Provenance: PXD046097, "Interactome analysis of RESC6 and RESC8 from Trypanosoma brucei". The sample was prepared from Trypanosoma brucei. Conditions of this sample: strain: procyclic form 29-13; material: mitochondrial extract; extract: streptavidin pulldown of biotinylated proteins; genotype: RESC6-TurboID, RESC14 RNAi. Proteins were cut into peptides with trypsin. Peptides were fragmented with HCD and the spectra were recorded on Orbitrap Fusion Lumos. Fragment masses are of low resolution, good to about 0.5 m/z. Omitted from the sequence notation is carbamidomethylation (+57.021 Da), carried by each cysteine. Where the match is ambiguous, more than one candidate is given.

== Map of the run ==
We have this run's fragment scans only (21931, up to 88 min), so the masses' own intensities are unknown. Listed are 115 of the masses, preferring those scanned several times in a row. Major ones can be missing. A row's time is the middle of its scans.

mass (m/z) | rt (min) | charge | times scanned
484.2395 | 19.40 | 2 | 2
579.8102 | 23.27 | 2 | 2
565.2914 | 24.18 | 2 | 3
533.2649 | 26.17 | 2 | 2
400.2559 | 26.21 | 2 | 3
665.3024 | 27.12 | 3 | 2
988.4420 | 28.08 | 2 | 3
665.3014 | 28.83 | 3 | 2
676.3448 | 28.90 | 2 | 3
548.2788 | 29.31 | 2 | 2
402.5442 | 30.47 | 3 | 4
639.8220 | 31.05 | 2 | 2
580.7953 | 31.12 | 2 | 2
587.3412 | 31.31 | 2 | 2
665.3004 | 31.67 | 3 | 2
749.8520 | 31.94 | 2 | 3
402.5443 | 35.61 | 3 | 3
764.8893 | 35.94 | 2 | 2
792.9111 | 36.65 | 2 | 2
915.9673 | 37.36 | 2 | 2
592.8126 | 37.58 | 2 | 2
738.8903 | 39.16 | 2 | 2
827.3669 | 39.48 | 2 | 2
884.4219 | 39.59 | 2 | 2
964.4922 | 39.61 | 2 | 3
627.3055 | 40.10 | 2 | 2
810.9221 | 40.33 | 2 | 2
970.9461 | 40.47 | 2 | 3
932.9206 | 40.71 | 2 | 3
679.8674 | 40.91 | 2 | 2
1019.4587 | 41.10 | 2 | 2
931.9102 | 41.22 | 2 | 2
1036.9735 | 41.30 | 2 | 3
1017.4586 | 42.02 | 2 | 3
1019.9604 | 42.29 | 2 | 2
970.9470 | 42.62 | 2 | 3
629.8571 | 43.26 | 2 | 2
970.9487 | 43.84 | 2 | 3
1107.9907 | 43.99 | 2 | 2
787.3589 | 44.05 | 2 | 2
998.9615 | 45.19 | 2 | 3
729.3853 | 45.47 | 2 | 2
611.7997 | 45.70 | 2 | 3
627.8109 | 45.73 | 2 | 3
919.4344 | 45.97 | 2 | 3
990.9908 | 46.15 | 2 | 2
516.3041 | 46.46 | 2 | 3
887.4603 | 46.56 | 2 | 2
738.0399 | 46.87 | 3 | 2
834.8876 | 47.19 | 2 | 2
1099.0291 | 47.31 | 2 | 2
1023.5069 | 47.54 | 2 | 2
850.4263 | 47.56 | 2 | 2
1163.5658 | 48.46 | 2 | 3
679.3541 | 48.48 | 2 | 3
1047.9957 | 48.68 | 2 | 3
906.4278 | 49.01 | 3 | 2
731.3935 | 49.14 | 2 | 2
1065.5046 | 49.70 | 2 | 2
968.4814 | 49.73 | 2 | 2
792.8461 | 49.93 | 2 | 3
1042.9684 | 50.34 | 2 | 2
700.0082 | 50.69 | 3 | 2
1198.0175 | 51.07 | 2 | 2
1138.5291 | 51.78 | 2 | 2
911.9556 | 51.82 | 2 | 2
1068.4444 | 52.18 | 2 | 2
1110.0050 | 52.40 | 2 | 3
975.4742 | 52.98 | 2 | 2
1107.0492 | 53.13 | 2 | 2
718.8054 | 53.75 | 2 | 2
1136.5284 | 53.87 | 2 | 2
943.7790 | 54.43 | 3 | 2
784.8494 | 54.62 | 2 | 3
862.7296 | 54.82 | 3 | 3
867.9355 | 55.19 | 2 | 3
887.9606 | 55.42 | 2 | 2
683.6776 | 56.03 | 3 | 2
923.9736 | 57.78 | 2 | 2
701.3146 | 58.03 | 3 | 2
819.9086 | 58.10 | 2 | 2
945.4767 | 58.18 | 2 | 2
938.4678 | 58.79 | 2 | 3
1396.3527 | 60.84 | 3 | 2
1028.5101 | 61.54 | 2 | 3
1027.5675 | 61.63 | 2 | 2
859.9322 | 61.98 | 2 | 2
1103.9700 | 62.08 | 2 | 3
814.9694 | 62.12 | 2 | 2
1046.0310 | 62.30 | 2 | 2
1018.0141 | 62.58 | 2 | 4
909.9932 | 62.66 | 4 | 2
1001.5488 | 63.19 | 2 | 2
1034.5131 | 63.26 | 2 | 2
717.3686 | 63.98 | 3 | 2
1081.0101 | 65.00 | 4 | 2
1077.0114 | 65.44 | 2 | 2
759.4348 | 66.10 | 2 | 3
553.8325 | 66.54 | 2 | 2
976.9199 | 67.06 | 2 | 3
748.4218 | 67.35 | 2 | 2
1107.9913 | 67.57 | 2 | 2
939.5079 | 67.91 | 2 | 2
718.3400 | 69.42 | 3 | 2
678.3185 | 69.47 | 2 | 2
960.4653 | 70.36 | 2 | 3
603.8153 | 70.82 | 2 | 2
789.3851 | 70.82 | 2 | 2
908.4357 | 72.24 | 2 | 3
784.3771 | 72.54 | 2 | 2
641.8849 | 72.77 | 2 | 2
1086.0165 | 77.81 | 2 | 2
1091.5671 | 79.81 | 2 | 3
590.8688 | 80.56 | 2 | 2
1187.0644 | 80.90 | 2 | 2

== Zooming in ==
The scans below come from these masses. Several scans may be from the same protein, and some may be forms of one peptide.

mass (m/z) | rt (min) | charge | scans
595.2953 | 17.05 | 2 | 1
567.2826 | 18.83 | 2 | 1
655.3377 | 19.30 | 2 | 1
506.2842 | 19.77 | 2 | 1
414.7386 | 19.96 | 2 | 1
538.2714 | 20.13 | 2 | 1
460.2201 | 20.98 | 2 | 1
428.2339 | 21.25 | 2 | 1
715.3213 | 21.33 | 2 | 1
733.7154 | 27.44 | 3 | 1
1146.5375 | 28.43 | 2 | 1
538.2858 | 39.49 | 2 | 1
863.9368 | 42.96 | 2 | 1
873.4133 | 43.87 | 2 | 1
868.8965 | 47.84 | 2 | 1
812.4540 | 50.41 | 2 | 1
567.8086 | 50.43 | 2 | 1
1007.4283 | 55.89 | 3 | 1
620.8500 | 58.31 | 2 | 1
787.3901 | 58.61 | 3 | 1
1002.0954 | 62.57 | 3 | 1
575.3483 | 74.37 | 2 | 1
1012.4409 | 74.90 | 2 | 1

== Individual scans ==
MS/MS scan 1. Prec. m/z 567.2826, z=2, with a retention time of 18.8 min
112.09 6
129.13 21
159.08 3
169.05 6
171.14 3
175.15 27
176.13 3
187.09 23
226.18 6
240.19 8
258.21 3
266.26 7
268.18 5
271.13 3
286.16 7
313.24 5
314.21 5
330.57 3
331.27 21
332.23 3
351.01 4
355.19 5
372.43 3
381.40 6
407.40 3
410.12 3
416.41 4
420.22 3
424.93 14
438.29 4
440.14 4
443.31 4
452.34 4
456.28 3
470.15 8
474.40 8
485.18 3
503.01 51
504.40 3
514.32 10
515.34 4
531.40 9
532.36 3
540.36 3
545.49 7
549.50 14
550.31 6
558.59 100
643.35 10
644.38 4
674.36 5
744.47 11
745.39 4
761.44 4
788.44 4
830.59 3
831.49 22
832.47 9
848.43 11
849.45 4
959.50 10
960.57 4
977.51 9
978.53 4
Explained peaks: 558.59 is precursor-H2O²⁺ | 503.01 is y9²⁺ | 175.15 is y1 | 187.09 is b2 | 831.49 is y7-NH3 | 331.27 is y2 | 424.93 is y7²⁺ | 848.43 is y7 | 744.47 is y6-NH3 | 514.32 is y4-NH3 | 643.35 is y5-NH3 | 959.50 is b9 | 531.40 is y4 | 832.47 is y7-NH3+i | 474.40 is y8²⁺ or b5 | 286.16 is b3 | 169.05 is b2-H2O | 355.19 is b4-H2O | 268.18 is b3-H2O | 314.21 is y2-NH3 | 674.36 is b7 | 313.24 is y2-H2O | 849.45 is y7+i | 745.39 is y6-NH3+i | 761.44 is y6 | 644.38 is y5-NH3+i | 960.57 is b9+i | 443.31 is y3-NH3 | 515.34 is y4-NH3+i | 532.36 is y4+i | 159.08 is a2 | 456.28 is b5-H2O | 258.21 is a3
Match: EGVSTEAERR (0.99)
From: Kinteoplast poly(A) polymerase complex 1 subunit (Tb11.01.7510, Q381K1)

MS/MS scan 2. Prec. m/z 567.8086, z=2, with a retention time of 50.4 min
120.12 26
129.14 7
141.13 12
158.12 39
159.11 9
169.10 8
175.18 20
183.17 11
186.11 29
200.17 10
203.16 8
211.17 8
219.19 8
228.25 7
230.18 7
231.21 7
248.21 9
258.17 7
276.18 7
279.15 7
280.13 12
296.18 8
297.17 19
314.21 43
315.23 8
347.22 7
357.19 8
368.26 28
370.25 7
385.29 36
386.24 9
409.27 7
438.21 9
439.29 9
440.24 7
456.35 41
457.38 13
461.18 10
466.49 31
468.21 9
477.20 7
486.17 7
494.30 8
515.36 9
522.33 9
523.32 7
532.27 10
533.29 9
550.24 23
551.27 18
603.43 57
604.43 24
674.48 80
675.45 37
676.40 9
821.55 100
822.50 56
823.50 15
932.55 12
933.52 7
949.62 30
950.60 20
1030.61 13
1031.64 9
Explained peaks: 821.55 is y7 | 674.48 is y6 | 603.43 is y5 | 822.50 is y7+i | 314.21 is b3 | 456.35 is y4 | 158.12 is a2 | 675.45 is y6+i | 385.29 is y3 | 949.62 is y8 | 186.11 is b2 | 368.26 is y3-NH3 | 120.12 is Imm-F | 604.43 is y5+i | 175.18 is y1 | 950.60 is y8+i | 297.17 is b3-NH3 | 457.38 is y4+i | 932.55 is y8-NH3 or a9 | 461.18 is b4 | 532.27 is b5 | 439.29 is y4-NH3 | 515.36 is b5-NH3 | 386.24 is y3+i | 169.10 is b2-NH3 | 296.18 is b3-H2O
Match: NAQFAFAPIR (0.99)
From: Uncharacterized protein (Tb08.28L1.320, Q57YY3)

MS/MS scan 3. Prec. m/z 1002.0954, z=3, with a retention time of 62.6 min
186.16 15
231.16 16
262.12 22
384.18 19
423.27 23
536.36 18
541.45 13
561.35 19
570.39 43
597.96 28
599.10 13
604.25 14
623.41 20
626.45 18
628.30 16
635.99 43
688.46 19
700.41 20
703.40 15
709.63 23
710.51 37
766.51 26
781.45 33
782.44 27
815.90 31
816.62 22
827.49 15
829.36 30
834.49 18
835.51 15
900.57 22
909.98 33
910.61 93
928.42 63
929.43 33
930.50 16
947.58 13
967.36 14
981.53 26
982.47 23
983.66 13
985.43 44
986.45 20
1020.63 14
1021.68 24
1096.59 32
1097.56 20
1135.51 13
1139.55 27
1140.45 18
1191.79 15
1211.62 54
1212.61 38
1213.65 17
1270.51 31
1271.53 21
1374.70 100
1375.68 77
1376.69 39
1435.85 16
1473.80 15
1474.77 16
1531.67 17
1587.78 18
Explained peaks: 1374.70 is y12 | 910.61 is y8 | 1375.68 is y12+i | 928.42 is b8 | 1211.62 is y11 | 985.43 is b9 | 635.99 is b12²⁺ | 570.39 is b11²⁺ | 1212.61 is y11+i | 710.51 is y6 | 929.43 is b8+i | 781.45 is y7 | 1096.59 is y10 | 1270.51 is b12 | 815.90 is b15²⁺ | 829.36 is b7 | 1139.55 is b11 | 766.51 is b14²⁺ | 981.53 is y9 | 709.63 is b13²⁺ | 423.27 is y3 | 1271.53 is b12+i | 623.41 is y5 | 1097.56 is y10+i | 986.45 is b9+i | 700.41 is b13-H2O²⁺ or b6 | 536.36 is y4 | 1587.78 is y14 | 1140.45 is b11+i | 1531.67 is b14 | 1474.77 is y13+i | 231.16 is b2 | 1191.79 is b22²⁺ | 1473.80 is y13 | 967.36 is b9-H2O
Match: TEGDHCEVGPGMFNVYDDAEASSLFEK (0.99)
From: Kinteoplast poly(A) polymerase complex 1 subunit (Tb11.01.7510, Q381K1)

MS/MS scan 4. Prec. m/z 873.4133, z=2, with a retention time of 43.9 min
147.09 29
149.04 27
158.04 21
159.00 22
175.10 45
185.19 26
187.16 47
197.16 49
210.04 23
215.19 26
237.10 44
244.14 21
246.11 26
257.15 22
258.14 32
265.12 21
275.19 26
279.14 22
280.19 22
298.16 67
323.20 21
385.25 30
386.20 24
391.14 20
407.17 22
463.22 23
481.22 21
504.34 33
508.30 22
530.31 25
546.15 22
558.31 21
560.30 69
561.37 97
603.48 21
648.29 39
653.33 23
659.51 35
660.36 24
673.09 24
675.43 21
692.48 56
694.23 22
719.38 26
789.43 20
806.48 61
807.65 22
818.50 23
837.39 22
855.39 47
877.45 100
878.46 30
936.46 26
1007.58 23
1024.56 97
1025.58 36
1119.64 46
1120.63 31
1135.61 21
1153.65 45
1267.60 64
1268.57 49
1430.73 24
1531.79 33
Explained peaks: 877.45 is y8 | 561.37 is y5 | 1024.56 is y9 | 298.16 is b3-H2O | 1267.60 is y11 | 806.48 is y7 | 692.48 is y6 | 1268.57 is y11+i | 197.16 is b2-H2O | 187.16 is a2 | 1153.65 is y10 | 1025.58 is y9+i | 1531.79 is y13 | 504.34 is y4 | 878.46 is y8+i | 385.25 is y3-H2O | 147.09 is y1 | 215.19 is b2 | 275.19 is y2 | 1430.73 is y12 | 1007.58 is y9-NH3 | 807.65 is y7+i | 257.15 is y2-H2O | 675.43 is y6-NH3 | 1135.61 is y10-H2O | 789.43 is y7-NH3
Match: ITTYNEFANMGTQQK (0.99)
From: Paraflagellar rod component, putative (Tb11.01.5100, Q382I7)

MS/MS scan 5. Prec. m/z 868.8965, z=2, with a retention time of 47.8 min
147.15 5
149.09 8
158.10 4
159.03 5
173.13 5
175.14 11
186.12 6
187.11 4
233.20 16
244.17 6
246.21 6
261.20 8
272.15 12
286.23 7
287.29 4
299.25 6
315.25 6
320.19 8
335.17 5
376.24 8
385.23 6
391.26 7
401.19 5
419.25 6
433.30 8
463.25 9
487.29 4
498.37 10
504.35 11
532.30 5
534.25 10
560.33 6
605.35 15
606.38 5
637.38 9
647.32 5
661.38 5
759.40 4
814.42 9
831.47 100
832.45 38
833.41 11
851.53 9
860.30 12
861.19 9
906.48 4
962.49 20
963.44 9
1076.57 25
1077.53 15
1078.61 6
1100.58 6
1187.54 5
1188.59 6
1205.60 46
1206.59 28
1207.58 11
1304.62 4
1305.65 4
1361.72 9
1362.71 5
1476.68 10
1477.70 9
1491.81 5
Explained peaks: 831.47 is y7 | 1205.60 is y10 | 832.45 is y7+i | 1206.59 is y10+i | 1076.57 is y9 | 962.49 is y8 | 233.20 is a2 | 605.35 is y5 | 1077.53 is y9+i | 504.35 is a5 | 175.14 is y1 | 1476.68 is y13 | 534.25 is y4 | 963.44 is y8+i | 463.25 is y3 | 1477.70 is y13+i | 814.42 is y7-NH3 | 1361.72 is y12 | 433.30 is b4 | 261.20 is b2 | 376.24 is b3 | 244.17 is b2-NH3 | 1188.59 is y10-NH3 | 335.17 is y2 | 1362.71 is y12+i | 606.38 is y5+i | 1187.54 is y10-H2O | 532.30 is b5 | 661.38 is b6 | 158.10 is y1-NH3 | 906.48 is b8 | 1305.65 is y11+i | 1304.62 is y11
Match: LFDGVENMPEAAQCR (0.99)
From: Kinteoplast poly(A) polymerase complex 1 subunit (Tb11.01.7510, Q381K1)

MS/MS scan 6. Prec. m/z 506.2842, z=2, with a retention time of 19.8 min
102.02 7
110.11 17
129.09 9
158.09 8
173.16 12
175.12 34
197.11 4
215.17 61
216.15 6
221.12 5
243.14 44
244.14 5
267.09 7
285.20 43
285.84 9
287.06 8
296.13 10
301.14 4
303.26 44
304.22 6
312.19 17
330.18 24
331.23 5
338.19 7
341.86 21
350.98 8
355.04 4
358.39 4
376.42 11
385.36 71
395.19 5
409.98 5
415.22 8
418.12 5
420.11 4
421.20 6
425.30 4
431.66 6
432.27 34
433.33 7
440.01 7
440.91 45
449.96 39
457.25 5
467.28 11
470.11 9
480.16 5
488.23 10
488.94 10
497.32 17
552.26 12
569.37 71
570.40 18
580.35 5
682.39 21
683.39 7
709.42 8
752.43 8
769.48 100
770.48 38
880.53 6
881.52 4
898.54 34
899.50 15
Explained peaks: 769.48 is y6 | 385.36 is y6²⁺ | 569.37 is y4 | 215.17 is a2 | 243.14 is b2 | 303.26 is y2 | 285.20 is y2-H2O or y4²⁺ | 449.96 is y7²⁺ | 770.48 is y6+i | 898.54 is y7 | 432.27 is y3 | 175.12 is y1 | 330.18 is b3 | 682.39 is y5 | 341.86 is y5²⁺ | 570.40 is y4+i | 110.11 is Imm-H | 312.19 is b3-H2O | 497.32 is precursor-H2O²⁺ | 899.50 is y7+i | 552.26 is y4-NH3 | 376.42 is y6-H2O²⁺ | 158.09 is y1-NH3 | 752.43 is y6-NH3 | 709.42 is b6 | 433.33 is y3+i | 683.39 is y5+i | 880.53 is y7-H2O | 580.35 is b5 | 425.30 is b4-H2O
Match: LESLHEKR (0.99)
From: Kinteoplast poly(A) polymerase complex 1 subunit (Tb11.01.7510, Q381K1)

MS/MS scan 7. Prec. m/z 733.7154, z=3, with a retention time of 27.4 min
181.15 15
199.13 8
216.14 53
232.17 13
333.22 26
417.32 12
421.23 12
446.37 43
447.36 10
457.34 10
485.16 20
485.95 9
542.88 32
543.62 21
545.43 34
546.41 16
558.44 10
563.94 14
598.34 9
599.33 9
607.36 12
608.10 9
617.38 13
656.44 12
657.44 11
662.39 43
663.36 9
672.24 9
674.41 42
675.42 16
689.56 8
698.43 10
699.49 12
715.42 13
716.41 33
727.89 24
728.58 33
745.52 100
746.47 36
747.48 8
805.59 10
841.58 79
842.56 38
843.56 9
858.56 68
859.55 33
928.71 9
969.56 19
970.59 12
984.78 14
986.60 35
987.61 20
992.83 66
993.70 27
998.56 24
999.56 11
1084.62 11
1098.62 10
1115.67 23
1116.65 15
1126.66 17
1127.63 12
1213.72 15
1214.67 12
Explained peaks: none
Match: not identified

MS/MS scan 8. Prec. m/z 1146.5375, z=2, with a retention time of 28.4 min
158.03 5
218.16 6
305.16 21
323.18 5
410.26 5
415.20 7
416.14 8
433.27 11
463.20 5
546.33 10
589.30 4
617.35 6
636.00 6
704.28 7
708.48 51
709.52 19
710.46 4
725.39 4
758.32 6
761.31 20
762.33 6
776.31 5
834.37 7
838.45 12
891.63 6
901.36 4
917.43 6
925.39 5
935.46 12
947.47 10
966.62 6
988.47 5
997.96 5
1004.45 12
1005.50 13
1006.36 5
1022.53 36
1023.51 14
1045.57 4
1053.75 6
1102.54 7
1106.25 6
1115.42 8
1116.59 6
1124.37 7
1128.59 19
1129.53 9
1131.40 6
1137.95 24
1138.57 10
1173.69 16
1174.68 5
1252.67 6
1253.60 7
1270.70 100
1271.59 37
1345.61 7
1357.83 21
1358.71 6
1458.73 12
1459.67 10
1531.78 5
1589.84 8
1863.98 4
Explained peaks: 1270.70 is y13 | 1271.59 is y13+i | 1022.53 is b9 | 305.16 is y3 | 1357.83 is y14 | 761.31 is y8 | 1173.69 is y12 | 1023.51 is b9+i | 1005.50 is b9-NH3 | 838.45 is b16²⁺ | 1458.73 is y15 | 935.46 is b8 | 1004.45 is b9-H2O | 433.27 is y4 | 947.47 is y10 | 1459.67 is y15+i | 546.33 is y5 | 1589.84 is y16 | 834.37 is b7 | 1102.54 is b10-NH3 | 704.28 is y7 | 1345.61 is b12 | 415.20 is y4-H2O | 1253.60 is y13-NH3 | 218.16 is y2 | 1252.67 is y13-H2O | 636.00 is y13²⁺ | 1358.71 is y14+i | 917.43 is b8-H2O | 762.33 is y8+i | 617.35 is y6 | 1531.78 is b14 | 1174.68 is y12+i | 1006.36 is b9-NH3+i | 1863.98 is y18 | 589.30 is b5
Match: KTAQCNMTSPPEGEGSAIQSAK (0.99)
From: Kinteoplast poly(A) polymerase complex 1 subunit (Tb11.01.7510, Q381K1)

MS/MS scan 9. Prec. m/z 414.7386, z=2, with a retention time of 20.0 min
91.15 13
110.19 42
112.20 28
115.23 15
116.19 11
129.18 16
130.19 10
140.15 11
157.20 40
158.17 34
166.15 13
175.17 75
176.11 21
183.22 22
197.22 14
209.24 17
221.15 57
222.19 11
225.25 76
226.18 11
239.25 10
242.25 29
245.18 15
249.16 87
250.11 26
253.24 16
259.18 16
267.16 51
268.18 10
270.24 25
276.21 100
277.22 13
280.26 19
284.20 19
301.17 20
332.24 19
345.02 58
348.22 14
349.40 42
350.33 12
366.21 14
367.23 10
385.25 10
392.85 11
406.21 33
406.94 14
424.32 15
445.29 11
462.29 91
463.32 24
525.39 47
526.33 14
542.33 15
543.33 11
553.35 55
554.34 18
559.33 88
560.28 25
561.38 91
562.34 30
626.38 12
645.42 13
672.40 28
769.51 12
Explained peaks: 276.21 is y2 | 462.29 is y4 | 559.33 is y5 | 175.17 is y1 | 553.35 is b5 | 157.20 is y1-H2O | 242.25 is a2 | 672.40 is y6 | 270.24 is b2 | 560.28 is y5+i | 463.32 is y4+i | 280.26 is y5²⁺ | 554.34 is b5+i | 253.24 is b2-NH3 | 259.18 is y2-NH3 | 129.18 is a1 | 424.32 is b4 | 542.33 is y5-NH3 | 445.29 is y4-NH3
Match: RIPGETR (0.99)
From: Uncharacterized protein (Tb08.26A17.130, Q57XF5)

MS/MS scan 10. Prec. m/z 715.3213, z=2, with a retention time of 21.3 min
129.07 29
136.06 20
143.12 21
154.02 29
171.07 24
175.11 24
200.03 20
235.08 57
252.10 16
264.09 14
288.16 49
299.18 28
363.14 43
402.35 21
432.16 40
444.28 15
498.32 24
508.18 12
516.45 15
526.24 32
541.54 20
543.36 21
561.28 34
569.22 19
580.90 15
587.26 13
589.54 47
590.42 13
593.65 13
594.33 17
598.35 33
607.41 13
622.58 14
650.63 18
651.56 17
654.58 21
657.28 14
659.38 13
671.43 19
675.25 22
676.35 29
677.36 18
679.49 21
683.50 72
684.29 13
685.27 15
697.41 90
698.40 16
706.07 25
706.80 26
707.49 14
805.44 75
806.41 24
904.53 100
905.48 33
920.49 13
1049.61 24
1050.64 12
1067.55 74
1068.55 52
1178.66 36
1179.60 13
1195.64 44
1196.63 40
Explained peaks: 904.53 is y7 | 805.44 is y6 | 1067.55 is y8 | 235.08 is b2 | 1068.55 is y8+i | 1195.64 is y9 | 363.14 is b3 | 1196.63 is y9+i | 432.16 is y3 | 561.28 is y4 | 905.48 is y7+i | 598.35 is y9²⁺ | 526.24 is b4 | 129.07 is y1-H2O | 676.35 is y5 | 498.32 is a4 | 806.41 is y6+i | 543.36 is y4-H2O | 136.06 is Imm-Y | 659.38 is y5-NH3 | 508.18 is b4-H2O
Match: SM(+15.99)QYVEDEERK (0.99)
From: Paraflagellar rod component, putative (Tb11.01.5100, Q382I7)

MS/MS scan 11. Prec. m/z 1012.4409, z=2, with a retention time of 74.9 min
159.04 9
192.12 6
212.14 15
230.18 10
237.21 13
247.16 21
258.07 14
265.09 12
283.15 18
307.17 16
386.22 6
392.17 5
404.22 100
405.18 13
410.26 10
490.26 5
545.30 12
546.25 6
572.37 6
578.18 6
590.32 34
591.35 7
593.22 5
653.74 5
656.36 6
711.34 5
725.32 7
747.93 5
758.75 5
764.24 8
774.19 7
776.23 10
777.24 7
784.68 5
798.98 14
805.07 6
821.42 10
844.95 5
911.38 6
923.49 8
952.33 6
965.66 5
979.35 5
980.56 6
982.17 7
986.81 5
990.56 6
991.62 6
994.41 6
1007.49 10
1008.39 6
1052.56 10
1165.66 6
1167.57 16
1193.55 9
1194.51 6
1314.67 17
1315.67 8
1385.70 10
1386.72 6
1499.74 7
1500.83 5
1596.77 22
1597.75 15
Explained peaks: 404.22 is y3 | 590.32 is y4 | 1596.77 is y12 | 247.16 is b2-H2O | 1314.67 is y9 | 1167.57 is y8 | 307.17 is y2 | 1597.75 is y12+i | 798.98 is y12²⁺ | 405.18 is y3+i | 237.21 is a2 | 265.09 is b2 | 410.26 is b3-H2O | 776.23 is y5 | 1052.56 is y7 | 1385.70 is y10 | 159.04 is Imm-W | 1315.67 is y9+i | 923.49 is y6 | 1499.74 is y11 | 591.35 is y4+i | 572.37 is y4-H2O | 1386.72 is y10+i | 386.22 is y3-H2O | 1500.83 is y11+i
Match: YTYPNAFDEFWWPCK (0.99)
From: Uncharacterized protein (Tb08.26A17.130, Q57XF5)

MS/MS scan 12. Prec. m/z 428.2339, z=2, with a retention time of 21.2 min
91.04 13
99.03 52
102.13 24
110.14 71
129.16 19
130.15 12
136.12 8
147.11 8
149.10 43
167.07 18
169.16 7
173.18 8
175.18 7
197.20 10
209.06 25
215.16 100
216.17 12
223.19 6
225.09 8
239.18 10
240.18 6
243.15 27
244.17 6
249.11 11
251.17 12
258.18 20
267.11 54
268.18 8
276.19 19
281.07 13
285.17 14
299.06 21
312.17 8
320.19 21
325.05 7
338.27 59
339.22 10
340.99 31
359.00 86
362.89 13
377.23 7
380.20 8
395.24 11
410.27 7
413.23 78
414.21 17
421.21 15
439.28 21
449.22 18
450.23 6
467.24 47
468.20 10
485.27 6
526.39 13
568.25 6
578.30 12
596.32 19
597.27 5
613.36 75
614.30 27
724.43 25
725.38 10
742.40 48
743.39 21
Against scan 6, this peptide measures about 156.10 Da lighter. Shared peaks include scan 6's b2. Shifted by that mass: scan 6's y2 to 147.11 (y1 here), y3 to 276.19 (y2 here), y4 to 413.23 (y3 here), y5 to 526.39 (y4 here), y6 to 613.36 (y5 here).
Explained peaks: 215.16 is a2 | 413.23 is y3 | 613.36 is y5 | 110.14 is Imm-H | 742.40 is y6 | 614.30 is y5+i | 243.15 is b2 | 724.43 is y6-H2O | 743.39 is y6+i | 258.18 is y2-H2O | 129.16 is y1-H2O | 596.32 is y5-NH3 | 276.19 is y2 | 414.21 is y3+i | 526.39 is y4 | 395.24 is y3-H2O | 147.11 is y1 | 225.09 is b2-H2O | 312.17 is b3-H2O | 597.27 is y5-NH3+i
Match: LESLHEK (0.98)
From: Kinteoplast poly(A) polymerase complex 1 subunit (Tb11.01.7510, Q381K1)

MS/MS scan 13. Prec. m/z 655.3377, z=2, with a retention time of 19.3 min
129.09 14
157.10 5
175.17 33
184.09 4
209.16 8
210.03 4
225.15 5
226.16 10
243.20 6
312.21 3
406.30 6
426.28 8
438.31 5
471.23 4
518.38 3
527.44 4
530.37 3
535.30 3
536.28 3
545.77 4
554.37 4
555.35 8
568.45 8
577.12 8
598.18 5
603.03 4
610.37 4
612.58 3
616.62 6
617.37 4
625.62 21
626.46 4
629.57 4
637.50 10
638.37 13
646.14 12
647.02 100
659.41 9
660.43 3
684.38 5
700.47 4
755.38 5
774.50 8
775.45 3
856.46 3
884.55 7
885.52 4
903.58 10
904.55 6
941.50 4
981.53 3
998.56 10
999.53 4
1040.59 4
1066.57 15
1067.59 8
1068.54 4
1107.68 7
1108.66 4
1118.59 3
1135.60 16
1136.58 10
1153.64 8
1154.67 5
Explained peaks: 175.17 is y1 | 1135.60 is b9 | 129.09 is a1 | 646.14 is precursor-H2O²⁺ | 998.56 is b8 | 426.28 is y3 | 1153.64 is y9 | 555.35 is y4 | 884.55 is b7 | 684.38 is y5 | 755.38 is b6 | 1154.67 is y9+i | 157.10 is y1-H2O | 1040.59 is y8 | 885.52 is b7+i | 999.53 is b8+i | 471.23 is y7²⁺ | 626.46 is b5 | 941.50 is y7 | 312.21 is y2 | 981.53 is b8-NH3 | 1118.59 is b9-NH3 | 856.46 is a7
Match: RLVQEEENHR (0.99)
From: Paraflagellar rod component, putative (Tb11.01.5100, Q382I7)

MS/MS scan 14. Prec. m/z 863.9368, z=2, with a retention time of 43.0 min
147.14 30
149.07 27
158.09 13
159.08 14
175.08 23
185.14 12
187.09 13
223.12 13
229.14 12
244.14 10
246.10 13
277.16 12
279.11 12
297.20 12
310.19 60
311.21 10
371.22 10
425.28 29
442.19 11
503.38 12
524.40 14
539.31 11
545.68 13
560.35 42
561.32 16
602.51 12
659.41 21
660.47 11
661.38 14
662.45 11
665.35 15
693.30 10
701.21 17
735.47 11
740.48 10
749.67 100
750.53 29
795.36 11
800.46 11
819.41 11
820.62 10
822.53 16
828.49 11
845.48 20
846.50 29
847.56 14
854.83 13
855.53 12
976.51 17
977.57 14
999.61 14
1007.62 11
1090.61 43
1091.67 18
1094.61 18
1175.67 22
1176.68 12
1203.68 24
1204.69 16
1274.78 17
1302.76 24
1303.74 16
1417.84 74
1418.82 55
Explained peaks: 1417.84 is b12 | 310.19 is y2 | 1418.82 is b12+i | 1090.61 is b9 | 147.14 is y1 | 425.28 is y3 | 1203.68 is b10 | 1302.76 is b11 | 1175.67 is a10 | 1091.67 is b9+i | 976.51 is b8 | 1274.78 is a11 | 1204.69 is b10+i | 1303.74 is b11+i | 661.38 is b5 | 524.40 is y4 | 277.16 is b2 | 602.51 is b10²⁺
Match: YLIRDGEENIVDYK (0.99)
From: Uncharacterized protein (Tb11.01.8150, Q381E0)

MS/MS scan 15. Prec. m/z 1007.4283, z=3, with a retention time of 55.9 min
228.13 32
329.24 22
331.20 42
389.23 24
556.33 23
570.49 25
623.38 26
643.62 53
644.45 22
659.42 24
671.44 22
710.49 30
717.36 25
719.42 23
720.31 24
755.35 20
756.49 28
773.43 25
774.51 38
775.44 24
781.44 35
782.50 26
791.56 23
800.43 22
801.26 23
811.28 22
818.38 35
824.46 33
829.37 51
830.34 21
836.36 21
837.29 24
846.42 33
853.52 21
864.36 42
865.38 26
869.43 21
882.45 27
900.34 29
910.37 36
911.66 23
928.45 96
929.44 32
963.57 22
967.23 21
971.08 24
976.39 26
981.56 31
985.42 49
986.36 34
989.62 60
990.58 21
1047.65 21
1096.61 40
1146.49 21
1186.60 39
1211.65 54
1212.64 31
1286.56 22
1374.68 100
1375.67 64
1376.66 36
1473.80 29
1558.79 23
Relative to scan 3, the neutral mass is about 16.00 Da heavier. Recurring here: scan 3's y5, y6, y7, y9, y10, y11, y12 and y13. Moved by the same mass, divided by the ion's charge: that scan's b12 to 1286.56, b13²⁺ to 717.36, b14²⁺ to 774.51.
Explained peaks: 1374.68 is y12 | 928.45 is b8 | 1375.67 is y12+i | 1211.65 is y11 | 829.37 is b7 | 985.42 is b9 | 1096.61 is y10 | 774.51 is b14²⁺ | 910.37 is b8-H2O or y8 | 781.44 is y7 | 986.36 is b9+i | 929.44 is b8+i | 981.56 is y9 | 1212.64 is y11+i | 710.49 is y6 | 1473.80 is y13 | 623.38 is y5 | 570.49 is b11²⁺ | 717.36 is b13²⁺ | 1286.56 is b12 | 811.28 is b7-H2O | 830.34 is b7+i
Match: TEGDHCEVGPGM(+15.99)FNVYDDAEASSLFEK (0.98)
From: Kinteoplast poly(A) polymerase complex 1 subunit (Tb11.01.7510, Q381K1)

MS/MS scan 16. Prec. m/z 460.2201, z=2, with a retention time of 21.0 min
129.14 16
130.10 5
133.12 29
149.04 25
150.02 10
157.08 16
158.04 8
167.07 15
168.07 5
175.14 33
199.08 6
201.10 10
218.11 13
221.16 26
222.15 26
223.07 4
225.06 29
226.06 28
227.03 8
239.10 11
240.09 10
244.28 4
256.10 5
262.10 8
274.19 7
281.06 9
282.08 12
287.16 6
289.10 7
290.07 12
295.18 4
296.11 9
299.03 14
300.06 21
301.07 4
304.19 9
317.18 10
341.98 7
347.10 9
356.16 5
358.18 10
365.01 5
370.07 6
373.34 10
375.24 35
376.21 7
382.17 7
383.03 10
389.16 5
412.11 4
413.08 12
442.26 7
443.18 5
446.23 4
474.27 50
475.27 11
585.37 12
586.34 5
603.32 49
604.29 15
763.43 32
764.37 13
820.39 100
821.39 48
Explained peaks: 820.39 is y7 | 474.27 is y4 | 603.32 is y5 | 821.39 is y7+i | 375.24 is y3 | 175.14 is y1 | 763.43 is y6 | 129.14 is a2 | 157.08 is b2 | 604.29 is y5+i | 299.03 is b3-H2O | 764.37 is y6+i | 475.27 is y4+i | 317.18 is b3 | 358.18 is y3-NH3 | 304.19 is y2 | 382.17 is y6²⁺ | 376.21 is y3+i | 289.10 is a3 | 287.16 is y2-NH3 | 446.23 is b4
Match: VGCEVAER (0.99)
From: Kinteoplast poly(A) polymerase complex 1 subunit (Tb11.01.7510, Q381K1)

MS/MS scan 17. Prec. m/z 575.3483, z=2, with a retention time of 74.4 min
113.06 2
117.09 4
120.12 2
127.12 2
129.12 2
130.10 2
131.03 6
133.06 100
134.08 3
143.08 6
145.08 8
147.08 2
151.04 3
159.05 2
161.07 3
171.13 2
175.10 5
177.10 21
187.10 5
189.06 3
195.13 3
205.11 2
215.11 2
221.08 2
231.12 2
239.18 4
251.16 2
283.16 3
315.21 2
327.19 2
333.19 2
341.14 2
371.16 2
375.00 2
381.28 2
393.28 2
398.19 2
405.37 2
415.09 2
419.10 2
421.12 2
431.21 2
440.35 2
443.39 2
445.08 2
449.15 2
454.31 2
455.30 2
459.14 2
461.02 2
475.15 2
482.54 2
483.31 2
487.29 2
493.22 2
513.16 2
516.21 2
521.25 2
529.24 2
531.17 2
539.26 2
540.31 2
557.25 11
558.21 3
Explained peaks: none
Match: unidentified

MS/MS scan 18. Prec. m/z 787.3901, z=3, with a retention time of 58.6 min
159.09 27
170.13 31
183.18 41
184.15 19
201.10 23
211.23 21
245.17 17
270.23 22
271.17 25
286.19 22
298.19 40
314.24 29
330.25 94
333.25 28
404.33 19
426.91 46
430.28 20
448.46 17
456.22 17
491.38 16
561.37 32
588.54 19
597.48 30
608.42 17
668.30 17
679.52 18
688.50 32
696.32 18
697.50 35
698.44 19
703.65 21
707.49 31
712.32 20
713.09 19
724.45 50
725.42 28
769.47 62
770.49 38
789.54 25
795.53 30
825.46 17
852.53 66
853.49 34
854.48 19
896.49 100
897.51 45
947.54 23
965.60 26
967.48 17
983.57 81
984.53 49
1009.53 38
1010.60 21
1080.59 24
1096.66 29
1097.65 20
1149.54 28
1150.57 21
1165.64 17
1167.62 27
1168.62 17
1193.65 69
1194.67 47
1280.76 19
Explained peaks: 896.49 is y7 or b9 | 983.57 is y8 | 1193.65 is y10 | 724.45 is y5 | 984.53 is y8+i | 1194.67 is y10+i | 183.18 is b2-H2O | 298.19 is b3-H2O | 1009.53 is b10 | 561.37 is y4 | 597.48 is y10²⁺ | 795.53 is y6 | 1096.66 is y9 | 725.42 is y5+i | 1149.54 is b12-H2O | 1167.62 is b12 | 159.09 is Imm-W | 965.60 is y8-H2O | 1080.59 is b11 or y20²⁺ | 201.10 is b2 | 1010.60 is b10+i | 1150.57 is b12-H2O+i | 1097.65 is y9+i | 1280.76 is y11 | 696.32 is b7 | 825.46 is b8 | 1168.62 is b12+i | 245.17 is y2-NH3
Match: LSDGHGEEAIASPLSTAYWISR (0.99)
From: Uncharacterized protein (Tb11.01.8150, Q381E0)

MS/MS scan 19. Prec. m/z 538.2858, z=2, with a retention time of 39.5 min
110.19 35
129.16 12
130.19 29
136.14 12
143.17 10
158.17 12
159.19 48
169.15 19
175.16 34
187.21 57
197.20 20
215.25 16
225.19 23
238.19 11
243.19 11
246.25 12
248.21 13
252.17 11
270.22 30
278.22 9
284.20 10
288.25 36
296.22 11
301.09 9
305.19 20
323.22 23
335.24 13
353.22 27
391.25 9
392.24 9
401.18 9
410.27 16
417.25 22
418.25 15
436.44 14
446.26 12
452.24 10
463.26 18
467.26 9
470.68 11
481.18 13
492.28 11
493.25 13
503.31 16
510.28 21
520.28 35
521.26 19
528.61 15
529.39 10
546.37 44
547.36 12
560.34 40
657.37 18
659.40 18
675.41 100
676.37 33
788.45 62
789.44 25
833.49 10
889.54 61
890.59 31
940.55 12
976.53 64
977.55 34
Explained peaks: 675.41 is y5 | 976.53 is y8 | 788.45 is y6 | 889.54 is y7 | 187.21 is b2 | 159.19 is a2 | 546.37 is y4 | 288.25 is y2 or b3 | 977.55 is y8+i | 175.16 is y1 | 676.37 is y5+i | 890.59 is y7+i | 270.22 is b3-H2O or y2-H2O | 789.44 is y6+i | 417.25 is y3 | 169.15 is b2-H2O | 659.40 is b6 | 657.37 is y5-H2O | 547.36 is y4+i | 158.17 is y1-NH3 | 401.18 is b4
Match: VSTLEEELR (0.99)
From: NUP-1 protein, putative (28H13.465, Q586V1)

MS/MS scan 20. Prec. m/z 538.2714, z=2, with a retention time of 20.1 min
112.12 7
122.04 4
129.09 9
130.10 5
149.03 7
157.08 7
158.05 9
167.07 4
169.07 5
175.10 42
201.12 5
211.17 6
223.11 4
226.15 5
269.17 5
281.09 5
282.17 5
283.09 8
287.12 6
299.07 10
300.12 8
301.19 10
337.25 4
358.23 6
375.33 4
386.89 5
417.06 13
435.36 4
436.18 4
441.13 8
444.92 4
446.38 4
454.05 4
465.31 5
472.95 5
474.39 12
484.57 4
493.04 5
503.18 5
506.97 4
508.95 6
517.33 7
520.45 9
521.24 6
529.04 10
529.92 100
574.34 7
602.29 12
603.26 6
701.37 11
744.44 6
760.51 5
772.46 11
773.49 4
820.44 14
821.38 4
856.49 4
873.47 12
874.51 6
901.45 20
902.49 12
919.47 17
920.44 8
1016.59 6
Compared with scan 16, the neutral mass is about 156.10 Da heavier. The peaks in common include scan 16's y1, y3, y4 and y7. Moved by the same mass: that scan's b4 to 602.29 (b5 here), y6 to 919.47 (y8 here).
Explained peaks: 175.10 is y1 | 901.45 is b8 | 919.47 is y8 | 820.44 is y7 | 602.29 is b5 | 902.49 is b8+i | 474.39 is y4 | 873.47 is a8 | 772.46 is b7 | 701.37 is b6 | 129.09 is a1 | 158.05 is y1-NH3 | 920.44 is y8+i | 574.34 is a5 | 157.08 is y1-H2O | 744.44 is a7 | 358.23 is y3-NH3 | 287.12 is y2-NH3 | 821.38 is y7+i | 773.49 is b7+i | 375.33 is y3
Match: RVGCEVAER (0.99)
From: Kinteoplast poly(A) polymerase complex 1 subunit (Tb11.01.7510, Q381K1)

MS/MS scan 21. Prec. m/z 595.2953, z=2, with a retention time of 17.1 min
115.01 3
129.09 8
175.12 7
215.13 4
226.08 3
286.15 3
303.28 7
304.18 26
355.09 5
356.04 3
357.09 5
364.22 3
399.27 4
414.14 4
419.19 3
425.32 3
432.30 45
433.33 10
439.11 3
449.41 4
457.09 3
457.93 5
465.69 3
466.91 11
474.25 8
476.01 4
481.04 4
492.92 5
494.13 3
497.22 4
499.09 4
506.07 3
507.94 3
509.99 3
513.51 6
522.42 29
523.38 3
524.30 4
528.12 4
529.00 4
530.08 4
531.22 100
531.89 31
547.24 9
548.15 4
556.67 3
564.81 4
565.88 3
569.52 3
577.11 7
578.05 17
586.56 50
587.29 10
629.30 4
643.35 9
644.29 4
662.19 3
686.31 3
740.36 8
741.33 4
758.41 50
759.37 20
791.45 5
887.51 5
Explained peaks: 531.22 is y8²⁺ | 758.41 is b6 | 586.56 is precursor-H2O²⁺ | 432.30 is y3 | 759.37 is b6+i | 433.33 is y3+i | 547.24 is y4 | 643.35 is b5 | 740.36 is b6-H2O | 303.28 is y2 | 791.45 is y6 | 887.51 is b7 | 548.15 is y4+i | 215.13 is a2 | 399.27 is b3
Match: ELREDDERK (0.99)
From: Kinteoplast poly(A) polymerase complex 1 subunit (Tb11.01.7510, Q381K1)

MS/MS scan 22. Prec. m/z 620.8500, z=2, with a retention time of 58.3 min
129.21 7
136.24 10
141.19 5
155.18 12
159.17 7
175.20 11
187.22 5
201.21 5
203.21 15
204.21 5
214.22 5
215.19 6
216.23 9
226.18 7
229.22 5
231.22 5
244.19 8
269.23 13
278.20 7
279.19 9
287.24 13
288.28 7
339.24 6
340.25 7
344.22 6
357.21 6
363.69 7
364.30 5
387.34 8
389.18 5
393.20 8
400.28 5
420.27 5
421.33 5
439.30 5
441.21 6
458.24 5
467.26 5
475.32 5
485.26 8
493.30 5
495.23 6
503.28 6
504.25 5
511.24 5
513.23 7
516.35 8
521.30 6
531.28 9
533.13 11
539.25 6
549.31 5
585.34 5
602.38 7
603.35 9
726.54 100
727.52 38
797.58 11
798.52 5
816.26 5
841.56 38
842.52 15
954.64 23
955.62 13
Explained peaks: 726.54 is y6 | 841.56 is y7 | 727.52 is y6+i | 954.64 is y8 | 842.52 is y7+i | 269.23 is b3-H2O | 955.62 is y8+i | 287.24 is b3 | 533.13 is y9-H2O²⁺ | 175.20 is y1 | 387.34 is y3 | 516.35 is y4 | 159.17 is b2 | 288.28 is y2 | 400.28 is b4 | 141.19 is b2-H2O | 421.33 is y7²⁺
Match: ASQLDPLEVLR (0.99)
From: Uncharacterized protein (Tb08.5H5.370, Q57UK0)

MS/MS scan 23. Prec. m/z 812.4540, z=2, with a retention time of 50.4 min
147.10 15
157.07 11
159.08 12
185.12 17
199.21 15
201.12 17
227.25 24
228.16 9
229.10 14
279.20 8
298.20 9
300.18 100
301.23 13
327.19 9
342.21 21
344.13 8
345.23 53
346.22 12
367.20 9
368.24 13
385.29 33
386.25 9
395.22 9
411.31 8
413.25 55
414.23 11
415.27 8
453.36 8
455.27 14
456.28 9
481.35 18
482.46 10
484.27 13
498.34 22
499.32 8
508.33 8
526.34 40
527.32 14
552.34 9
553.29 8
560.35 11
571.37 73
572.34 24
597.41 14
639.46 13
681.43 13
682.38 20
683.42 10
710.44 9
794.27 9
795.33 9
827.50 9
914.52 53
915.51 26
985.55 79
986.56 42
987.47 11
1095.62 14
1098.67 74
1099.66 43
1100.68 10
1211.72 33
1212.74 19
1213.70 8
Explained peaks: 300.18 is b3 | 985.55 is y9 | 1098.67 is y10 | 571.37 is y5 | 413.25 is b4 | 345.23 is y3 | 914.52 is y8 | 1099.66 is y10+i | 986.56 is y9+i | 526.34 is b5 | 1211.72 is y11 | 385.29 is a4 | 915.51 is y8+i | 572.34 is y5+i | 498.34 is a5 | 682.38 is y6-NH3 | 1212.74 is y11+i | 185.12 is b2 | 147.10 is y1 | 527.32 is b5+i | 639.46 is b6 | 681.43 is y6-H2O | 157.07 is a2 | 414.23 is b4+i | 683.42 is y6-NH3+i | 395.22 is b4-H2O | 710.44 is b7 | 827.50 is y7 | 327.19 is y3-H2O | 508.33 is b5-H2O
Match: LADLLLASQQPEPTK (0.99)
From: Uncharacterized protein (Tb08.28L1.320, Q57YY3)

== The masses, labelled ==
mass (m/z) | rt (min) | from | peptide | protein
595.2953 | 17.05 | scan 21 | ELREDDERK | Kinteoplast poly(A) polymerase complex 1 subunit (Q381K1)
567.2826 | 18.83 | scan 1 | EGVSTEAERR | Kinteoplast poly(A) polymerase complex 1 subunit (Q381K1)
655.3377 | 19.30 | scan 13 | RLVQEEENHR | Paraflagellar rod component, putative (Q382I7)
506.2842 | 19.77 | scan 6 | LESLHEKR | Kinteoplast poly(A) polymerase complex 1 subunit (Q381K1)
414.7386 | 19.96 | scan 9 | RIPGETR | Tb08.26A17.130
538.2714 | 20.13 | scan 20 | RVGCEVAER | Kinteoplast poly(A) polymerase complex 1 subunit (Q381K1)
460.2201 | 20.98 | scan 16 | VGCEVAER | Kinteoplast poly(A) polymerase complex 1 subunit (Q381K1)
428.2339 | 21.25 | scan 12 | LESLHEK | Kinteoplast poly(A) polymerase complex 1 subunit (Q381K1)
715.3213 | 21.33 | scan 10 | SM(+15.99)QYVEDEERK | Paraflagellar rod component, putative (Q382I7)
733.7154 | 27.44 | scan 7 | not assigned | -
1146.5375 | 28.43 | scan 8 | KTAQCNMTSPPEGEGSAIQSAK | Kinteoplast poly(A) polymerase complex 1 subunit (Q381K1)
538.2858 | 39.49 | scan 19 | VSTLEEELR | 28H13.465
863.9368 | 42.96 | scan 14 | YLIRDGEENIVDYK | Uncharacterized protein (Q381E0)
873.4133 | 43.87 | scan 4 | ITTYNEFANMGTQQK | Paraflagellar rod component, putative (Q382I7)
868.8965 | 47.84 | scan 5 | LFDGVENMPEAAQCR | Kinteoplast poly(A) polymerase complex 1 subunit (Q381K1)
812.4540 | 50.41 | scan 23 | LADLLLASQQPEPTK | Tb08.28L1.320
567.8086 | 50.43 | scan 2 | NAQFAFAPIR | Tb08.28L1.320
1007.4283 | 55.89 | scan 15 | TEGDHCEVGPGM(+15.99)FNVYDDAEASSLFEK | Kinteoplast poly(A) polymerase complex 1 subunit (Q381K1)
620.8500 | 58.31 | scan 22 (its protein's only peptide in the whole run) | ASQLDPLEVLR | Tb08.5H5.370 (rests on one peptide)
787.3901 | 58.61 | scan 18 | LSDGHGEEAIASPLSTAYWISR | Uncharacterized protein (Q381E0)
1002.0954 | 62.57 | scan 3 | TEGDHCEVGPGMFNVYDDAEASSLFEK | Kinteoplast poly(A) polymerase complex 1 subunit (Q381K1)
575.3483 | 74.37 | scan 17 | not assigned | -
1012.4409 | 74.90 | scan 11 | YTYPNAFDEFWWPCK | Tb08.26A17.130

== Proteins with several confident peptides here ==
- Scans 1, 3, 5, 6, 8, 12, 15, 16, 20 and 21: 9 peptides of Kinteoplast poly(A) polymerase complex 1 subunit (Tb11.01.7510, Q381K1). These scans cover residues 76-84, 209-218, 459-466, 488-502, 512-560 and 664-672 of its 754 residues.
- Scans 2 and 23: 2 peptides of Uncharacterized protein (Tb08.28L1.320, Q57YY3). These scans cover residues 360-369 and 540-554 of its 691 residues.
- Scans 4, 10 and 13: 3 peptides of Paraflagellar rod component, putative (Tb11.01.5100, Q382I7). These scans cover residues 19-28, 361-375 and 548-558 of its 592 residues.
- Scans 9 and 11: 2 peptides of Uncharacterized protein (Tb08.26A17.130, Q57XF5). These scans cover residues 58-64 and 103-117 of its 117 residues.
- Scans 14 and 18: 2 peptides of Uncharacterized protein (Tb11.01.8150, Q381E0). These scans cover residues 524-537 and 588-609 of its 742 residues.